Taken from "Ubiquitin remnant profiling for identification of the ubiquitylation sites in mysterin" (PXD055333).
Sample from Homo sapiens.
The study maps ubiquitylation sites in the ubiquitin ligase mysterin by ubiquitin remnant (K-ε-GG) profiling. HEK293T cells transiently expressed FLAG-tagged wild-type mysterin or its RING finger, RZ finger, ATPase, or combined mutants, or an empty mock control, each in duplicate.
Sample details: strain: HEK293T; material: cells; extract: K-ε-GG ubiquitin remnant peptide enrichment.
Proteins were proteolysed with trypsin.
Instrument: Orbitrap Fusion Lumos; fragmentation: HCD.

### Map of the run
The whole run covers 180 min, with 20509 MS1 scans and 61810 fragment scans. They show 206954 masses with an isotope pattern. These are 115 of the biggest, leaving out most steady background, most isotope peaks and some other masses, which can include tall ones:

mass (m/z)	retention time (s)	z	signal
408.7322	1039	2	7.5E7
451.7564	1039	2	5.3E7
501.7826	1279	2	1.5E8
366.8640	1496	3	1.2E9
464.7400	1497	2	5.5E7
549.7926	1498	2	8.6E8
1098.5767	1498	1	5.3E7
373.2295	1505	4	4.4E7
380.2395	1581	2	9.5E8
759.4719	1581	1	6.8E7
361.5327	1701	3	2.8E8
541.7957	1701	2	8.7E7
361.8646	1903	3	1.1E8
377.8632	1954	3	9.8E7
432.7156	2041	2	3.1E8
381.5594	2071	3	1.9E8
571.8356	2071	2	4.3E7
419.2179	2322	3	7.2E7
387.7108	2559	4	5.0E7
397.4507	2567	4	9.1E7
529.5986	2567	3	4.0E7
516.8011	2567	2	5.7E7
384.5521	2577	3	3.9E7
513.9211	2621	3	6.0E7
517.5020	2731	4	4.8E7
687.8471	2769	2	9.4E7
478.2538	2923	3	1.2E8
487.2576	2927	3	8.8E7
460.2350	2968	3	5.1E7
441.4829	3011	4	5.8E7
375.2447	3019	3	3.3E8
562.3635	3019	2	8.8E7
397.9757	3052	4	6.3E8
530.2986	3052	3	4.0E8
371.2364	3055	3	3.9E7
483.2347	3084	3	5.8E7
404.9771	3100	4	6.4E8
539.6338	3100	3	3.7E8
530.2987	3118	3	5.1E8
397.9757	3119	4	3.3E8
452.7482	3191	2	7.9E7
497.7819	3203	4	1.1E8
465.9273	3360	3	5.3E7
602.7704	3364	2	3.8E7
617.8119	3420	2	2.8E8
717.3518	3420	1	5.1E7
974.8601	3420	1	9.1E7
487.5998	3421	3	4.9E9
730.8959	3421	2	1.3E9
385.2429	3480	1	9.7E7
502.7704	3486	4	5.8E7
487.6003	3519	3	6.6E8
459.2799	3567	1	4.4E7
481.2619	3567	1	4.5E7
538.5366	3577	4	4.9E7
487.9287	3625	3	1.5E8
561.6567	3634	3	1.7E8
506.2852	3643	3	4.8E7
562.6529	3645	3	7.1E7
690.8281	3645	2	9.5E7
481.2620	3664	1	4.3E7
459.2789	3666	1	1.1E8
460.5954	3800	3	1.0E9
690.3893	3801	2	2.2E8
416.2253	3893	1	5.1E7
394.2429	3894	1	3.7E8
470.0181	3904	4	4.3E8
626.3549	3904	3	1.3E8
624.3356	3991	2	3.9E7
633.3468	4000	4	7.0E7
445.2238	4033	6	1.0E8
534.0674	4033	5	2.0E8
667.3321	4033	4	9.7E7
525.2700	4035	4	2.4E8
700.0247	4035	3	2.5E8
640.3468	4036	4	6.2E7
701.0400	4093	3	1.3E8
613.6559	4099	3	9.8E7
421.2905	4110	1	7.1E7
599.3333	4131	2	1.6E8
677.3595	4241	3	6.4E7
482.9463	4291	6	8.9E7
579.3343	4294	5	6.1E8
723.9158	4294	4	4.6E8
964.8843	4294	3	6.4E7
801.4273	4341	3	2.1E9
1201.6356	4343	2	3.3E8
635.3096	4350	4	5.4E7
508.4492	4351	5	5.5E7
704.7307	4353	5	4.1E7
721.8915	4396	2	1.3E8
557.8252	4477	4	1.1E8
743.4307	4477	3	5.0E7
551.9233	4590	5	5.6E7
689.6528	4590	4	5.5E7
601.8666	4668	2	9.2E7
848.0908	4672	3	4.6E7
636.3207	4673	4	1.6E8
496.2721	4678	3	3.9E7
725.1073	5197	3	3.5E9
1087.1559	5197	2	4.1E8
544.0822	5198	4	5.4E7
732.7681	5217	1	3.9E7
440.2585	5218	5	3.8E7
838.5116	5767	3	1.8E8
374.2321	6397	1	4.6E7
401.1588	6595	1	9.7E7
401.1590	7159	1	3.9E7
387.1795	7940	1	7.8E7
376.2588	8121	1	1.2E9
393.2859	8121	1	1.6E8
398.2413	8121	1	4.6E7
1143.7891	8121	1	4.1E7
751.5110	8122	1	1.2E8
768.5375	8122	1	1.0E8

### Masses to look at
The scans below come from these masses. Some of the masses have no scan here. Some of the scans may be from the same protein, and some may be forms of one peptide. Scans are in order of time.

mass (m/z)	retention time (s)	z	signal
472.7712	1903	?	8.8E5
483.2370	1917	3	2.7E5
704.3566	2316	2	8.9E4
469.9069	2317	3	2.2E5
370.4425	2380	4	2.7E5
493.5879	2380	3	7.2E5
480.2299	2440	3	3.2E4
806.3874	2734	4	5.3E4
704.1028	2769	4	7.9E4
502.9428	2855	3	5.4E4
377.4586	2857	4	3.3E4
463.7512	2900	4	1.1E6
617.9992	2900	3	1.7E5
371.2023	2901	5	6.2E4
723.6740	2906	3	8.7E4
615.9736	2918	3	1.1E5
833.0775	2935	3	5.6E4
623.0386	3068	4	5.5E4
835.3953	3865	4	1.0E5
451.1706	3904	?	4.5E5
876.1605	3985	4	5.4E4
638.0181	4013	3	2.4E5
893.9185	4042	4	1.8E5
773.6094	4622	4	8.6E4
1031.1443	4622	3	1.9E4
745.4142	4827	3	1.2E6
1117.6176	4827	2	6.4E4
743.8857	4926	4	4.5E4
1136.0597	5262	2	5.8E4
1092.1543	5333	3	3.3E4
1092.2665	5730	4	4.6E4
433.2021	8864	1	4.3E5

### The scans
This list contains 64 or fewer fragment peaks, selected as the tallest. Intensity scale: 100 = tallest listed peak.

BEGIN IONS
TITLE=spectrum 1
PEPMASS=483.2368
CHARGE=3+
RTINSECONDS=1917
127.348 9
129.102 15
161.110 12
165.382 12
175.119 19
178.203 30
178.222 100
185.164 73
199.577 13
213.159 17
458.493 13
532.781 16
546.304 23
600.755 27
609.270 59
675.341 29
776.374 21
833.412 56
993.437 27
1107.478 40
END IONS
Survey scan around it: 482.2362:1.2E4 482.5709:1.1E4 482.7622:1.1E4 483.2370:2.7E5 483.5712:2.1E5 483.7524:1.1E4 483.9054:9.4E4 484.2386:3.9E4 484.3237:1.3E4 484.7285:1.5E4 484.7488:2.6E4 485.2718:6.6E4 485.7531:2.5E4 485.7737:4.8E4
Call: IVQNC[+57.0215]GTEK[+114.0429]ER
Reliability: confident, 99%
From: Metal transporter CNNM4 (CNNM4, Q6P4Q7)
Annotated peaks:
| m/z | ion |
|---|---|
| 175.12 | y1 |
| 546.30 | y3 |
| 675.34 | y4 |
| 833.41 | y6 |
| 993.44 | y7 |
| 1107.48 | y8 |
| 213.16 | b2 |
| 609.27 | y9-H2O++ |
| 185.16 | a2 |

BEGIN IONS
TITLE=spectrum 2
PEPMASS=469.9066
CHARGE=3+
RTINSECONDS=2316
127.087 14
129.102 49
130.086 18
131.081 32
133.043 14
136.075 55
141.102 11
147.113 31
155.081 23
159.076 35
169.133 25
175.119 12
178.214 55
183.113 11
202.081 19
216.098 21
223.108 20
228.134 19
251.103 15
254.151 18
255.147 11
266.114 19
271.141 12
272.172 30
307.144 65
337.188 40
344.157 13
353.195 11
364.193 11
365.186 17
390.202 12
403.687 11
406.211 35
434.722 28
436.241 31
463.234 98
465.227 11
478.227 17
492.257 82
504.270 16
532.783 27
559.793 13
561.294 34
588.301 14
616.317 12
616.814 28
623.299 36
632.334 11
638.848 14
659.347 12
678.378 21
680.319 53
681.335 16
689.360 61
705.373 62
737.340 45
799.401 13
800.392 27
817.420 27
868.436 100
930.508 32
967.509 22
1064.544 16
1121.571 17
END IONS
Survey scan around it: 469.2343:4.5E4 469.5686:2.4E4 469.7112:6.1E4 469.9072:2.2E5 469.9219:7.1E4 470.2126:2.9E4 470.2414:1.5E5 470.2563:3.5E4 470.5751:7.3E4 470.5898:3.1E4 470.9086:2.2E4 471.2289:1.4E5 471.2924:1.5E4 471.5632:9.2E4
Call: ASQGPVYK[+114.0429]GVC[+57.0215]K
Reliability: confident, 99%
From: Calcium-regulated heat-stable protein 1 (CARHSP1, Q9Y2V2)
Annotated peaks:
| m/z | ion |
|---|---|
| 147.11 | y1 |
| 307.14 | y2 |
| 406.21 | y3 |
| 463.23 | y4 |
| 705.37 | y5 |
| 353.20 | y5++ |
| 868.44 | y6 |
| 434.72 | y6++ |
| 967.51 | y7 |
| 1064.54 | y8 |
| 532.78 | y8++ |
| 1121.57 | y9 |
| 561.29 | y9++ |
| 159.08 | b2 |
| 344.16 | b4 |
| 129.10 | y1-H2O |
| 130.09 | y1-NH3 |
| 616.81 | y10-NH3++ |
| 131.08 | a2 |
| 127.09 | internal GP-CO |
| 155.08 | internal GP |
| 216.10 | internal SQ |
| 254.15 | internal GPV |
| 133.04 | imm C(cam) |
| 136.08 | imm Y |
Another precursor seems to contribute: GGSGGMGYPR (2+), giving y1 175.12, b3 202.08, y2 272.17, y4 492.26, y5 623.30, y6 680.32, y7 737.34

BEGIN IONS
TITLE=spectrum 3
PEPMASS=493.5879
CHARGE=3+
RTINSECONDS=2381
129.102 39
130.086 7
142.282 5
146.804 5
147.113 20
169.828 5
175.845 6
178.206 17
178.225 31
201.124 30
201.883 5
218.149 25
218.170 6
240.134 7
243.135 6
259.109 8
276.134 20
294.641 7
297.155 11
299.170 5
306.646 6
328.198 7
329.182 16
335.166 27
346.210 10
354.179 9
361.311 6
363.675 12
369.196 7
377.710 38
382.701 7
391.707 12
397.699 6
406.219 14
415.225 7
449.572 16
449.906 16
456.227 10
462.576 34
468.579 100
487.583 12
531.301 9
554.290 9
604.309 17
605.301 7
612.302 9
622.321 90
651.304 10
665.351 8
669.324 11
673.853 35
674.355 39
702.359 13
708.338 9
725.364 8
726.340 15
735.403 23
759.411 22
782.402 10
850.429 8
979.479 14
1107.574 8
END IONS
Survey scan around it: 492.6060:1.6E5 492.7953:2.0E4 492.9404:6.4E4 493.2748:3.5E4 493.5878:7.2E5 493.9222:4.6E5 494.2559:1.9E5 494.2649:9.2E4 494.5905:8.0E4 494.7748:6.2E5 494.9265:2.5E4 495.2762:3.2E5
Call: EK[+114.0429]KEDLEFQAK
Reliability: fairly confident, 95%
From: DNA repair protein complementing XP-C cells (XPC, Q01831)
Annotated peaks:
| m/z | ion |
|---|---|
| 147.11 | y1 |
| 218.15 | y2 |
| 346.21 | y3 |
| 622.32 | y5 |
| 735.40 | y6 |
| 850.43 | y7 |
| 979.48 | y8 |
| 1107.57 | y9 |
| 554.29 | y9++ |
| 129.10 | y1-H2O |
| 130.09 | y1-NH3 |
| 201.12 | y2-NH3 |
| 328.20 | y3-H2O |
| 329.18 | y3-NH3 |
| 604.31 | y5-H2O |
| 605.30 | y5-NH3 |
| 354.18 | b2-H2O |
| 612.30 | b4-NH3 |
| 726.34 | b5-H2O |
| 363.68 | b5-H2O++ |
| 487.58 | precursor-H2O+++ |

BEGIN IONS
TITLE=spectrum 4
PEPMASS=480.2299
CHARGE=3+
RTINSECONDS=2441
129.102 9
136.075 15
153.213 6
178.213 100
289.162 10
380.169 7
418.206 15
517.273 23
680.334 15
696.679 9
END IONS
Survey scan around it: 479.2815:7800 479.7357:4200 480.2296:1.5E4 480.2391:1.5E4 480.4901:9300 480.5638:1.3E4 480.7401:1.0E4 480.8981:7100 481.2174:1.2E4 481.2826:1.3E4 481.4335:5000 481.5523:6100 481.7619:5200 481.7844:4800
Call: C[+57.0215]LK[+114.0429]NEYVENR
Reliability: fairly confident, 90%
From: COX assembly mitochondrial protein 2 homolog (CMC2, Q9NRP2)
Annotated peaks:
| m/z | ion |
|---|---|
| 289.16 | y2 |
| 418.21 | y3 |
| 517.27 | y4 |
| 680.33 | y5 |
| 136.08 | imm Y |

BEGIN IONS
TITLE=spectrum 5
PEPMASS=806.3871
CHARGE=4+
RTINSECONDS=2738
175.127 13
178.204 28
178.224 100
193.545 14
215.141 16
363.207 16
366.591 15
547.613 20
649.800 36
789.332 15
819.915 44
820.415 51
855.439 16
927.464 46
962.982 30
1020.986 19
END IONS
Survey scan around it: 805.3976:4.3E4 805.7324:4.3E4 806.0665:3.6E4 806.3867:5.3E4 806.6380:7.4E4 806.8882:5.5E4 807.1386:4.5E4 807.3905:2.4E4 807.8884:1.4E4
Call: none found

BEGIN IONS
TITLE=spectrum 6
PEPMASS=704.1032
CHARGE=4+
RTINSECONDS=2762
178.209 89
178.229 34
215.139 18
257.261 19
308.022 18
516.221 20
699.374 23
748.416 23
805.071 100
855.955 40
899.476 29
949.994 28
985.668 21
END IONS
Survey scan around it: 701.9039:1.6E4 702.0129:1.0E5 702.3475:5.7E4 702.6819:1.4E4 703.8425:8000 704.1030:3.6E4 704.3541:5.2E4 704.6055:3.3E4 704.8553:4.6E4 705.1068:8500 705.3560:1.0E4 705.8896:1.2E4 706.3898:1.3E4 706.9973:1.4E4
Call: LTADPGGSSETSSQVLENHTK[+114.0429]PKTSK
Reliability: doubtful, 30%
Other possibilities: LTADPGGSSETSSQVLENHTKPK[+114.0429]TSK - doubtful, 20%; LTADPGGSSETSSQVLENHTKPKTSK[+114.0429] - doubtful, 10%
From: DNA repair protein complementing XP-C cells (XPC, Q01831), if the peptide is right
Annotated peaks (top candidate):
| m/z | ion |
|---|---|
| 748.42 | y12++ |
| 855.96 | y14++ |
| 899.48 | y15++ |
| 949.99 | y16++ |
| 805.07 | y22+++ |
| 215.14 | b2 |

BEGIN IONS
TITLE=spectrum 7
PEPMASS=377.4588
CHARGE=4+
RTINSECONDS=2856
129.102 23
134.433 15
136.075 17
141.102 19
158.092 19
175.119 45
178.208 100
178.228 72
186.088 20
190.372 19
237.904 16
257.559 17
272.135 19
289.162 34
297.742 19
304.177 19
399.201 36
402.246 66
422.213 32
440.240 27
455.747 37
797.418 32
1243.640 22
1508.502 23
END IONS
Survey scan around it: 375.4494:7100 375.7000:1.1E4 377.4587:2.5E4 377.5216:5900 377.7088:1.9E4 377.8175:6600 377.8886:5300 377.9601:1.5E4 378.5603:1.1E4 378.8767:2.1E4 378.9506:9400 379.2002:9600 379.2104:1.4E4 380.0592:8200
Call: NAVQALIDK[+114.0429]HQR
Reliability: fairly confident, 90%
From: DGAT1/2-independent enzyme synthesizing storage lipids (TMEM68, Q96MH6)
Annotated peaks:
| m/z | ion |
|---|---|
| 175.12 | y1 |
| 440.24 | y3 |
| 399.20 | y5++ |
| 455.75 | y6++ |
| 186.09 | b2 |
| 158.09 | a2 |

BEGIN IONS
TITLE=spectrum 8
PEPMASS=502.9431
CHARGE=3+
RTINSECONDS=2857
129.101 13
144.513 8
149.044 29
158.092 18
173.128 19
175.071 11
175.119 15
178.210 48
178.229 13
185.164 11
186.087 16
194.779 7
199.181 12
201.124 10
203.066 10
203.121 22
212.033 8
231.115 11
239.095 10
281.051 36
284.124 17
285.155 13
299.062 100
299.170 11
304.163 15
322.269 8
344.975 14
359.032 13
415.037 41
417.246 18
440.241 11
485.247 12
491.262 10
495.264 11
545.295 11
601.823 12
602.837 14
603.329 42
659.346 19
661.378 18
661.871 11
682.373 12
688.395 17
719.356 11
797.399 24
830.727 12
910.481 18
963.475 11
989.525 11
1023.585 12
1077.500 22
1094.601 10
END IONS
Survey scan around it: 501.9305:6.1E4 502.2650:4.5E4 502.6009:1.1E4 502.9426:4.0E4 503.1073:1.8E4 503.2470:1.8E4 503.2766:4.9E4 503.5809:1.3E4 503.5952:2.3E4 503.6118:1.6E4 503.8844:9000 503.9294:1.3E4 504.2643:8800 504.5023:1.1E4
The same neutral mass as scan 7, at another charge and at about the same time. Recurring here: scan 7's b2, y1 and y3.
Call: NAVQALIDK[+114.0429]HQR
Reliability: confident, 99%
From: DGAT1/2-independent enzyme synthesizing storage lipids (TMEM68, Q96MH6)
Annotated peaks:
| m/z | ion |
|---|---|
| 175.12 | y1 |
| 440.24 | y3 |
| 682.37 | y4 |
| 797.40 | y5 |
| 910.48 | y6 |
| 1023.59 | y7 |
| 1094.60 | y8 |
| 661.38 | y10++ |
| 186.09 | b2 |
| 285.16 | b3 |
| 603.33 | y9-NH3++ |
| 158.09 | a2 |
| 299.17 | internal AVQ |

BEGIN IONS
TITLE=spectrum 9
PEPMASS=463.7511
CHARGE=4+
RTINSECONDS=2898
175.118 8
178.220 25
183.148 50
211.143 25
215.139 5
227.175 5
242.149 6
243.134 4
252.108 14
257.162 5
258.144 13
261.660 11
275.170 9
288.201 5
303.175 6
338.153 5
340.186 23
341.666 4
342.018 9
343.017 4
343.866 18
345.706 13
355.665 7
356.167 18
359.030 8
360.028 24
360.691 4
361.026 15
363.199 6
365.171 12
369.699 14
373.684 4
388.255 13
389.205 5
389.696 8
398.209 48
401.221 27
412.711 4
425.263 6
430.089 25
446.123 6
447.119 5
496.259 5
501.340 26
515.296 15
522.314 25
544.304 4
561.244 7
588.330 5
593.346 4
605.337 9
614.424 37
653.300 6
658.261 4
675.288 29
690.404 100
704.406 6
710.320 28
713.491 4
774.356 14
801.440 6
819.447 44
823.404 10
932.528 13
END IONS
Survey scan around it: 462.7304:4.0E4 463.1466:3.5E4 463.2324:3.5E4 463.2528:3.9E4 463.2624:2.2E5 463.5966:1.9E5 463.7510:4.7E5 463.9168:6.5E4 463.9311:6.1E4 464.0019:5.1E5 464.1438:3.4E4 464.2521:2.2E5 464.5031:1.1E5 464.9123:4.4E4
Call: HNSK[+114.0429]EIPIEPAPHLR
Reliability: confident, 99%
From: E3 ubiquitin-protein ligase Midline-1 (MID1, O15344)
Annotated peaks:
| m/z | ion |
|---|---|
| 175.12 | y1 |
| 288.20 | y2 |
| 425.26 | y3 |
| 522.31 | y4 |
| 261.66 | y4++ |
| 593.35 | y5 |
| 690.40 | y6 |
| 345.71 | y6++ |
| 819.45 | y7 |
| 932.53 | y8 |
| 515.30 | y9++ |
| 343.87 | y9+++ |
| 252.11 | b2 |
| 710.32 | b5 |
| 355.67 | b5++ |
| 823.40 | b6 |
| 801.44 | y7-H2O |
| 401.22 | y7-H2O++ |
| 340.19 | internal EIP |

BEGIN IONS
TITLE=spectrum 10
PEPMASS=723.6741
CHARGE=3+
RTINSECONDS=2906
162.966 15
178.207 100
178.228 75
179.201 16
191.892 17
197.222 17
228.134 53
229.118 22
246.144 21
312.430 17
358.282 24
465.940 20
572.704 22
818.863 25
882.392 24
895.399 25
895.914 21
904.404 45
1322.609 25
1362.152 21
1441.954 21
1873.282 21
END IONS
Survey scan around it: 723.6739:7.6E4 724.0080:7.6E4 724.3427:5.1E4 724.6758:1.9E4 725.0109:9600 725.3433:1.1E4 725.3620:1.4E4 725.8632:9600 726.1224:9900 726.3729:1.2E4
Call: VEHQNK[+114.0429]DEEVQGETSVQV
Reliability: tentative, 60%
From: Sodium/hydrogen exchanger 9B2 (SLC9B2, Q86UD5), if the peptide is right
Annotated peaks:
| m/z | ion |
|---|---|
| 246.14 | y2 |
| 229.12 | b2 |
| 1322.61 | b10 |
| 818.86 | b13++ |
| 228.13 | y2-H2O |
| 904.40 | b15-NH3++ |

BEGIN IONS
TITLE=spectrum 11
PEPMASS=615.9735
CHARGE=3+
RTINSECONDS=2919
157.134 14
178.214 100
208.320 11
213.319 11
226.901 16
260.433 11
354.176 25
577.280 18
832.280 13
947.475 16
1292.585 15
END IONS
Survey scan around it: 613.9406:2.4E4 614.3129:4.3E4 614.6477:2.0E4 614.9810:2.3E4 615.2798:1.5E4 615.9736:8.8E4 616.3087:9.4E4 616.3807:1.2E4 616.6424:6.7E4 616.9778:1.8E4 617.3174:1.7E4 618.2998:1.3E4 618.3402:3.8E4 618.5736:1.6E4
Call: LAQQIANC[+57.0215]K[+114.0429]QC[+57.0215]IER
Reliability: tentative, 60%
From: E3 ubiquitin-protein ligase Midline-1 (MID1, O15344), if the peptide is right
Annotated peaks:
| m/z | ion |
|---|---|
| 577.28 | y4 |
| 947.48 | y6 |
| 1292.59 | y9 |
| 157.13 | a2 |

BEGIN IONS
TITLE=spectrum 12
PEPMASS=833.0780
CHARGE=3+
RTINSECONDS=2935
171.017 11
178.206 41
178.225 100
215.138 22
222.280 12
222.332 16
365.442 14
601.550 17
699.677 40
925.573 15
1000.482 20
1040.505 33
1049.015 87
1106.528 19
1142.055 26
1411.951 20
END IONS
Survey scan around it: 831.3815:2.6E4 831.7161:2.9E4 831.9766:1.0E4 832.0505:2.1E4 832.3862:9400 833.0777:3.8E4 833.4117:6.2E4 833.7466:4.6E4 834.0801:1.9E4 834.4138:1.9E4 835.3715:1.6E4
Call: LTADPGGSSETSSQVLENHTK[+114.0429]PK
Reliability: tentative, 40%
Other possibilities: LTADPGGSSETSSQVLENHTKPK[+114.0429] - doubtful, 20%
From: DNA repair protein complementing XP-C cells (XPC, Q01831), if the peptide is right
Annotated peaks (top candidate):
| m/z | ion |
|---|---|
| 1000.48 | y18++ |
| 1049.02 | y19++ |
| 1106.53 | y20++ |
| 1142.06 | y21++ |
| 215.14 | b2 |
| 1040.51 | y19-NH3++ |

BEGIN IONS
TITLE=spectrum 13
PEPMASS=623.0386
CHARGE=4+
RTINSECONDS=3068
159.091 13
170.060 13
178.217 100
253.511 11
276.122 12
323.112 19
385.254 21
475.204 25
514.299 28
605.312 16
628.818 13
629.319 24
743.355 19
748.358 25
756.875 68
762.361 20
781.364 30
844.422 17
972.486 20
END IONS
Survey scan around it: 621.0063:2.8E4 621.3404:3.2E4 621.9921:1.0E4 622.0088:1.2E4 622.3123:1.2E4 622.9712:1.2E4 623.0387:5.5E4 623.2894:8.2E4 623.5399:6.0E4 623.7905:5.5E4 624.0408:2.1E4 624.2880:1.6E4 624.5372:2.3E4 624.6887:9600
Call: WC[+57.0215]DC[+57.0215]K[+114.0429]LPNSK[+114.0429]QSQDEPLR
Reliability: doubtful, 35%
From: TAR DNA-binding protein 43 (TARDBP, Q13148), if the peptide is right
Annotated peaks:
| m/z | ion |
|---|---|
| 385.25 | y3 |
| 514.30 | y4 |
| 629.32 | y5 |
| 844.42 | y7 |
| 972.49 | y8 |
| 756.88 | y12++ |
| 748.36 | y12-NH3++ |
| 159.09 | imm W |

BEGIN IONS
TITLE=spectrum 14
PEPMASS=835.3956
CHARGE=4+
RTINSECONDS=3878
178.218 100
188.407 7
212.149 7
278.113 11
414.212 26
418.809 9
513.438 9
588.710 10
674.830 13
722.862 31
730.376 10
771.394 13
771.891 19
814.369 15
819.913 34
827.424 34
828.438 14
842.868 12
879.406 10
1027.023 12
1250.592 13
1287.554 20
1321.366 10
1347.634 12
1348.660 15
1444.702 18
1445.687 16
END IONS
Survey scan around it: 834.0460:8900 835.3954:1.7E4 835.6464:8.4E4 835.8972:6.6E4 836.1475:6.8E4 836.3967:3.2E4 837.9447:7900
Call: YNPGNPHNVYMPTSQPPPPPYYPPEDK[+114.0429]K
Reliability: leaning, 80%
Other possibilities: YNPGNPHNVYMPTSQPPPPPYYPPEDKK[+114.0429] - doubtful, 10%
From: WW domain-binding protein 2 (WBP2, Q969T9)
Annotated peaks (top candidate):
| m/z | ion |
|---|---|
| 730.38 | y5 |
| 827.42 | y6 |
| 414.21 | y6++ |
| 1250.59 | y9 |
| 1347.63 | y10 |
| 1444.70 | y11 |
| 722.86 | y11++ |
| 771.39 | y12++ |
| 819.91 | y13++ |
| 1348.66 | y22++ |
| 278.11 | b2 |
| 1287.55 | b11 |
| 1445.69 | y24-NH3++ |
| 771.89 | y12++ isotope |

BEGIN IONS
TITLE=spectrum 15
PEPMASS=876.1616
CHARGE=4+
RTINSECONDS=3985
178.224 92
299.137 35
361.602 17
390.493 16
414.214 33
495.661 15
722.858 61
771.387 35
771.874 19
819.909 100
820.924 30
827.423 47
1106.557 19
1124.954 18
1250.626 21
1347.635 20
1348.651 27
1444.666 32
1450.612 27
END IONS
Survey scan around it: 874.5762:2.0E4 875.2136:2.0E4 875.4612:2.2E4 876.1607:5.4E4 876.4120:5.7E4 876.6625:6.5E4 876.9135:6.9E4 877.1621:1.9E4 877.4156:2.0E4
Call: YYNPGNPHNVYMPTSQPPPPPYYPPEDK[+114.0429]K
Reliability: tentative, 60%
Other possibilities: YYNPGNPHNVYMPTSQPPPPPYYPPEDKK[+114.0429] - doubtful, 30%
From: WW domain-binding protein 2 (WBP2, Q969T9)
Annotated peaks (top candidate):
| m/z | ion |
|---|---|
| 827.42 | y6 |
| 414.21 | y6++ |
| 1250.63 | y9 |
| 1347.64 | y10 |
| 722.86 | y11++ |
| 771.39 | y12++ |
| 819.91 | y13++ |
| 1348.65 | y22++ |
| 1450.61 | b12 |
| 299.14 | a2 |

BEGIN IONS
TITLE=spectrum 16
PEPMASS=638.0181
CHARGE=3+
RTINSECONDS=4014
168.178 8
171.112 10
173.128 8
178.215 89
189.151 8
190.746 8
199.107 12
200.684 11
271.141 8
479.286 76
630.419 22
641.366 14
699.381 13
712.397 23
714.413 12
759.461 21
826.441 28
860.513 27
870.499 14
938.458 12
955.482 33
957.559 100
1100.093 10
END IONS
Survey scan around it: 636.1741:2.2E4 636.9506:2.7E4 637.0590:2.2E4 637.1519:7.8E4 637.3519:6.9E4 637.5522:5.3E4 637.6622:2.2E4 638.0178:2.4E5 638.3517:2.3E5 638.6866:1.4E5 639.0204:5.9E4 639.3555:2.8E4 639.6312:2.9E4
Call: LK[+114.0429]GIDANEPTEGSILLK
Reliability: fairly confident, 90%
From: Sodium/hydrogen exchanger 9B2 (SLC9B2, Q86UD5)
Annotated peaks:
| m/z | ion |
|---|---|
| 630.42 | y6 |
| 759.46 | y7 |
| 860.51 | y8 |
| 957.56 | y9 |
| 479.29 | y9++ |
| 641.37 | b5 |
| 712.40 | b6 |
| 826.44 | b7 |
| 955.48 | b8 |
| 938.46 | b8-NH3 |
| 171.11 | internal GI |
| 199.11 | internal PT |

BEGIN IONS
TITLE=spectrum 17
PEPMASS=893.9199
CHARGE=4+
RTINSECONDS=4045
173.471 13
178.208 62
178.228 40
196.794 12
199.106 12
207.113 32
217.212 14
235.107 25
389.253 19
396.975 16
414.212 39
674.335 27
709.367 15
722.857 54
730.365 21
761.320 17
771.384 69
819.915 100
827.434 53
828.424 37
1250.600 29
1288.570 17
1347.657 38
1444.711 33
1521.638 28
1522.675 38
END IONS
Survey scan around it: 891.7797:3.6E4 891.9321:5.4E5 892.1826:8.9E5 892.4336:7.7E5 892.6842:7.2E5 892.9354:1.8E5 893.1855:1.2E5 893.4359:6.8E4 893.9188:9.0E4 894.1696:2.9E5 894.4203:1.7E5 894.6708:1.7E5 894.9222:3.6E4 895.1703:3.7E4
Call: AYYNPGNPHNVYMPTSQPPPPPYYPPEDK[+114.0429]K
Reliability: leaning, 75%
Other possibilities: AYYNPGNPHNVYMPTSQPPPPPYYPPEDKK[+114.0429] - doubtful, 15%
From: WW domain-binding protein 2 (WBP2, Q969T9)
Annotated peaks (top candidate):
| m/z | ion |
|---|---|
| 389.25 | y2 |
| 730.37 | y5 |
| 827.43 | y6 |
| 414.21 | y6++ |
| 1250.60 | y9 |
| 1347.66 | y10 |
| 674.34 | y10++ |
| 1444.71 | y11 |
| 722.86 | y11++ |
| 771.38 | y12++ |
| 819.92 | y13++ |
| 235.11 | b2 |
| 1521.64 | b13 |
| 761.32 | b13++ |
| 207.11 | a2 |
| 199.11 | internal PT |

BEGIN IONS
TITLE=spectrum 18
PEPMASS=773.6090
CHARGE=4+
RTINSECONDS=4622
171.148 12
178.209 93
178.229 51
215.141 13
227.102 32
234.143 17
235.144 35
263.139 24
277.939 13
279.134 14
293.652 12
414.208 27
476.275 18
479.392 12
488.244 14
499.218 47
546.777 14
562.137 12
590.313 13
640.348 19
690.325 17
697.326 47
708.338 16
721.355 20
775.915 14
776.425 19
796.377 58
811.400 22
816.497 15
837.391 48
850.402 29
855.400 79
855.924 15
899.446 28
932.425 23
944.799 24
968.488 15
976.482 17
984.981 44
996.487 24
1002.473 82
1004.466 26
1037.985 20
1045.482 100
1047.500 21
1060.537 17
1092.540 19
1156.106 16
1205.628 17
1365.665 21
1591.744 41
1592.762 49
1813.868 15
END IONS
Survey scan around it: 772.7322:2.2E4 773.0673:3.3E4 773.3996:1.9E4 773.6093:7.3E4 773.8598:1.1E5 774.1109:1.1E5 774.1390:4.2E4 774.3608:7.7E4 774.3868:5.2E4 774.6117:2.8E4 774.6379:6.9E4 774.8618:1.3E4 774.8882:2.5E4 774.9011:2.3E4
Call: SEHGPISFFPESGQPEC[+57.0215]LK[+114.0429]EMNLESK
Reliability: confident, 99%
From: Zinc finger protein 512 (ZNF512, Q96ME7)
Annotated peaks:
| m/z | ion |
|---|---|
| 234.14 | y2 |
| 476.28 | y4 |
| 590.31 | y5 |
| 721.36 | y6 |
| 850.40 | y7 |
| 1092.54 | y8 |
| 546.78 | y8++ |
| 1205.63 | y9 |
| 1365.67 | y10 |
| 1591.74 | y12 |
| 796.38 | y12++ |
| 932.43 | y15++ |
| 1045.48 | y17++ |
| 697.33 | y17+++ |
| 708.34 | b7 |
| 855.40 | b8 |
| 1002.47 | b9 |
| 690.33 | b7-H2O |
| 837.39 | b8-H2O |
| 227.10 | internal PE |
| 499.22 | internal PESGQ |

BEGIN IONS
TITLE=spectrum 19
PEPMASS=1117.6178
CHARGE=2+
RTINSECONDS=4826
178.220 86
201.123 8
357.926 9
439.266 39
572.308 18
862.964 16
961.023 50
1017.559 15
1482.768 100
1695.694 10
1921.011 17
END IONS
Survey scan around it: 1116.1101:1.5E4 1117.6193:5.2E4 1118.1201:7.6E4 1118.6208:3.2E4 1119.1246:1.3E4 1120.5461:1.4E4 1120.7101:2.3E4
Call: SLLPVK[+114.0429]PVEIEIETPEQAK
Reliability: fairly confident, 90%
From: DNA repair protein complementing XP-C cells (XPC, Q01831)
Annotated peaks:
| m/z | ion |
|---|---|
| 572.31 | y5 |
| 1482.77 | y13 |
| 862.96 | y14++ |
| 1921.01 | y16 |
| 961.02 | y16++ |
| 1017.56 | y17++ |
| 201.12 | b2 |
| 439.27 | internal PVK[+114.0429] |

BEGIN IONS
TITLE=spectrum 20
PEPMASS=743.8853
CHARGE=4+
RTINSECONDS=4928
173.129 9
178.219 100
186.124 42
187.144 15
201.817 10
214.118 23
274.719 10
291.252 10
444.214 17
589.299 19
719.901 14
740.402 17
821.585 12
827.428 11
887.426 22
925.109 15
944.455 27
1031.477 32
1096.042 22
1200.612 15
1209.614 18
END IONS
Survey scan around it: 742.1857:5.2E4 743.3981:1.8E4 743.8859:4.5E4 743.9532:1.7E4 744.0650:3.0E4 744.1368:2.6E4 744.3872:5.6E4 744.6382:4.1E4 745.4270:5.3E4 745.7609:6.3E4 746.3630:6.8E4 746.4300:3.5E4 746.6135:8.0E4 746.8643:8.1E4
Call: NVTLQNIIDRFQK[+114.0429]ASVSGPNSPSETR
Reliability: tentative, 60%
From: E3 ubiquitin-protein ligase Midline-1 (MID1, O15344), if the peptide is right
Annotated peaks:
| m/z | ion |
|---|---|
| 589.30 | y5 |
| 887.43 | y8 |
| 444.21 | y8++ |
| 944.46 | y9 |
| 1031.48 | y10 |
| 214.12 | b2 |
| 1200.61 | y21-NH3++ |
| 186.12 | a2 |

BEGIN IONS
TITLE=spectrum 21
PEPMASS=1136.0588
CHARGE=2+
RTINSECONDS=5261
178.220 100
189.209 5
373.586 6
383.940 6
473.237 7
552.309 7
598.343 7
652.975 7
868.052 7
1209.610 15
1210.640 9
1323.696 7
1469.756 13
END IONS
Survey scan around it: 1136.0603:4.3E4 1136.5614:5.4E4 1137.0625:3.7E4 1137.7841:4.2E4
Call: TASNVEEAFINTAK[+114.0429]EIYEK
Reliability: tentative, 60%
From: Ras-related protein Rab-2A (RAB2A, P61019), if the peptide is right
Annotated peaks:
| m/z | ion |
|---|---|
| 552.31 | y4 |
| 1209.61 | y9 |
| 1469.76 | y11 |
| 473.24 | b5 |

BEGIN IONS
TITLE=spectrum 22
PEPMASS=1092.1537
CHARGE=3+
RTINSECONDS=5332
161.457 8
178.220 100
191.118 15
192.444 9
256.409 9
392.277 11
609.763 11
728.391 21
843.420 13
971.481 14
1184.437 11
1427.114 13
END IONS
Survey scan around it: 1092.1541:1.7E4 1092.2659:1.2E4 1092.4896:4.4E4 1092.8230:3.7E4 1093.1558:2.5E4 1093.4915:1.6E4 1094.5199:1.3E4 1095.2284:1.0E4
Call: AFDANTMTSAEK[+114.0429]VLC[+57.0215]QFC[+57.0215]DQDPAQDAVK
Reliability: tentative, 60%
From: E3 ubiquitin-protein ligase Midline-1 (MID1, O15344), if the peptide is right
Annotated peaks:
| m/z | ion |
|---|---|
| 728.39 | y7 |
| 843.42 | y8 |
| 971.48 | y9 |
| 1427.11 | y24-NH3++ |
| 191.12 | a2 |

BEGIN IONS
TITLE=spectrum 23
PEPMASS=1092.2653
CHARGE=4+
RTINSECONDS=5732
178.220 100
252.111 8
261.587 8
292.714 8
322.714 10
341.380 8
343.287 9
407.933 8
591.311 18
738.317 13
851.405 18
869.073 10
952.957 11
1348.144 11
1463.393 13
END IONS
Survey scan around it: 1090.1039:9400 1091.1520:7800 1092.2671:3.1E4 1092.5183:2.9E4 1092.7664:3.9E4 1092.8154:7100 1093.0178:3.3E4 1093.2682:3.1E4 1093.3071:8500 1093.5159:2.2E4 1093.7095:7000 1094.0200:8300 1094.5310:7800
Call: NHSEGGGVIVNNTESILMSYDHVELTFNDM[+15.9949]K[+114.0429]NVPEAFK
Reliability: doubtful, 30%
Other possibilities: NHSEGGGVIVNNTESILM[+15.9949]SYDHVELTFNDMK[+114.0429]NVPEAFK - doubtful, 30%
From: WW domain-binding protein 2 (WBP2, Q969T9), if the peptide is right
Annotated peaks (top candidate):
| m/z | ion |
|---|---|
| 591.31 | y5 |
| 252.11 | b2 |
| 738.32 | b8 |
| 851.41 | b9 |

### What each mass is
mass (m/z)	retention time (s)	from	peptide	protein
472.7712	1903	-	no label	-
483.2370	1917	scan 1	IVQNC[+57.0215]GTEK[+114.0429]ER	CNNM4
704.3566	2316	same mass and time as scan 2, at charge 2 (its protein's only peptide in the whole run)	ASQGPVYK[+114.0429]GVC[+57.0215]K	CARHSP1 (rests on one peptide)
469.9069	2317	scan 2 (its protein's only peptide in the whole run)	ASQGPVYK[+114.0429]GVC[+57.0215]K	CARHSP1 (rests on one peptide)
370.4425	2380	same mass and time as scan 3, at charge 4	EK[+114.0429]KEDLEFQAK	XPC
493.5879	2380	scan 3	EK[+114.0429]KEDLEFQAK	XPC
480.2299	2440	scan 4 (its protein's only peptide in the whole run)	C[+57.0215]LK[+114.0429]NEYVENR	CMC2 (rests on one peptide)
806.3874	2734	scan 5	no label	-
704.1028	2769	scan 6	LTADPGGSSETSSQVLENHTK[+114.0429]PKTSK (only a guess)	XPC, if the peptide is right
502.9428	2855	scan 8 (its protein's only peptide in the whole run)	NAVQALIDK[+114.0429]HQR	TMEM68 (rests on one peptide)
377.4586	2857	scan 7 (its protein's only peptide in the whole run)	NAVQALIDK[+114.0429]HQR	TMEM68 (rests on one peptide)
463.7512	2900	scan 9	HNSK[+114.0429]EIPIEPAPHLR	MID1
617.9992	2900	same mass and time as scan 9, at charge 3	HNSK[+114.0429]EIPIEPAPHLR	MID1
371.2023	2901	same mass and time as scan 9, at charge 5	HNSK[+114.0429]EIPIEPAPHLR	MID1
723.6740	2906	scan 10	VEHQNK[+114.0429]DEEVQGETSVQV (uncertain)	SLC9B2, if the peptide is right
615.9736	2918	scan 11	LAQQIANC[+57.0215]K[+114.0429]QC[+57.0215]IER (uncertain)	MID1, if the peptide is right
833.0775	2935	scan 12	LTADPGGSSETSSQVLENHTK[+114.0429]PK (only a guess)	XPC, if the peptide is right
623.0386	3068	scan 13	WC[+57.0215]DC[+57.0215]K[+114.0429]LPNSK[+114.0429]QSQDEPLR (only a guess)	TARDBP, if the peptide is right
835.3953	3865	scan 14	YNPGNPHNVYMPTSQPPPPPYYPPEDK[+114.0429]K (site uncertain)	WBP2
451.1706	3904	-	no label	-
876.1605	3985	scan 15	YYNPGNPHNVYMPTSQPPPPPYYPPEDK[+114.0429]K (site uncertain)	WBP2
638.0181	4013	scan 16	LK[+114.0429]GIDANEPTEGSILLK	SLC9B2
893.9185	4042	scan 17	AYYNPGNPHNVYMPTSQPPPPPYYPPEDK[+114.0429]K (site uncertain)	WBP2
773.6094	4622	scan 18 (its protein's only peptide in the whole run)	SEHGPISFFPESGQPEC[+57.0215]LK[+114.0429]EMNLESK	ZNF512 (rests on one peptide)
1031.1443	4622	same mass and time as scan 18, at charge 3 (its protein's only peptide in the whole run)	SEHGPISFFPESGQPEC[+57.0215]LK[+114.0429]EMNLESK	ZNF512 (rests on one peptide)
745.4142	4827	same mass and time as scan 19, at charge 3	SLLPVK[+114.0429]PVEIEIETPEQAK	XPC
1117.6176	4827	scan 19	SLLPVK[+114.0429]PVEIEIETPEQAK	XPC
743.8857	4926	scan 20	NVTLQNIIDRFQK[+114.0429]ASVSGPNSPSETR (uncertain)	MID1, if the peptide is right
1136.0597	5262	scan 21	TASNVEEAFINTAK[+114.0429]EIYEK (uncertain)	RAB2A, if the peptide is right
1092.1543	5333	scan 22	AFDANTMTSAEK[+114.0429]VLC[+57.0215]QFC[+57.0215]DQDPAQDAVK (uncertain)	MID1, if the peptide is right
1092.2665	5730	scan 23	NHSEGGGVIVNNTESILMSYDHVELTFNDM[+15.9949]K[+114.0429]NVPEAFK (only a guess)	WBP2, if the peptide is right
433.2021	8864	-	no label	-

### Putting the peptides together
- Scans 3 and 19: 2 peptides of DNA repair protein complementing XP-C cells (XPC, Q01831). These scans cover residues 156-174 and 618-628 of its 940 residues. Scans 6 and 12 may belong here too.
- Scans 14, 15 and 17: 3 peptides of WW domain-binding protein 2 (WBP2, Q969T9). These scans cover residues 230-259 of its 261 residues. Scan 23 may belong here too.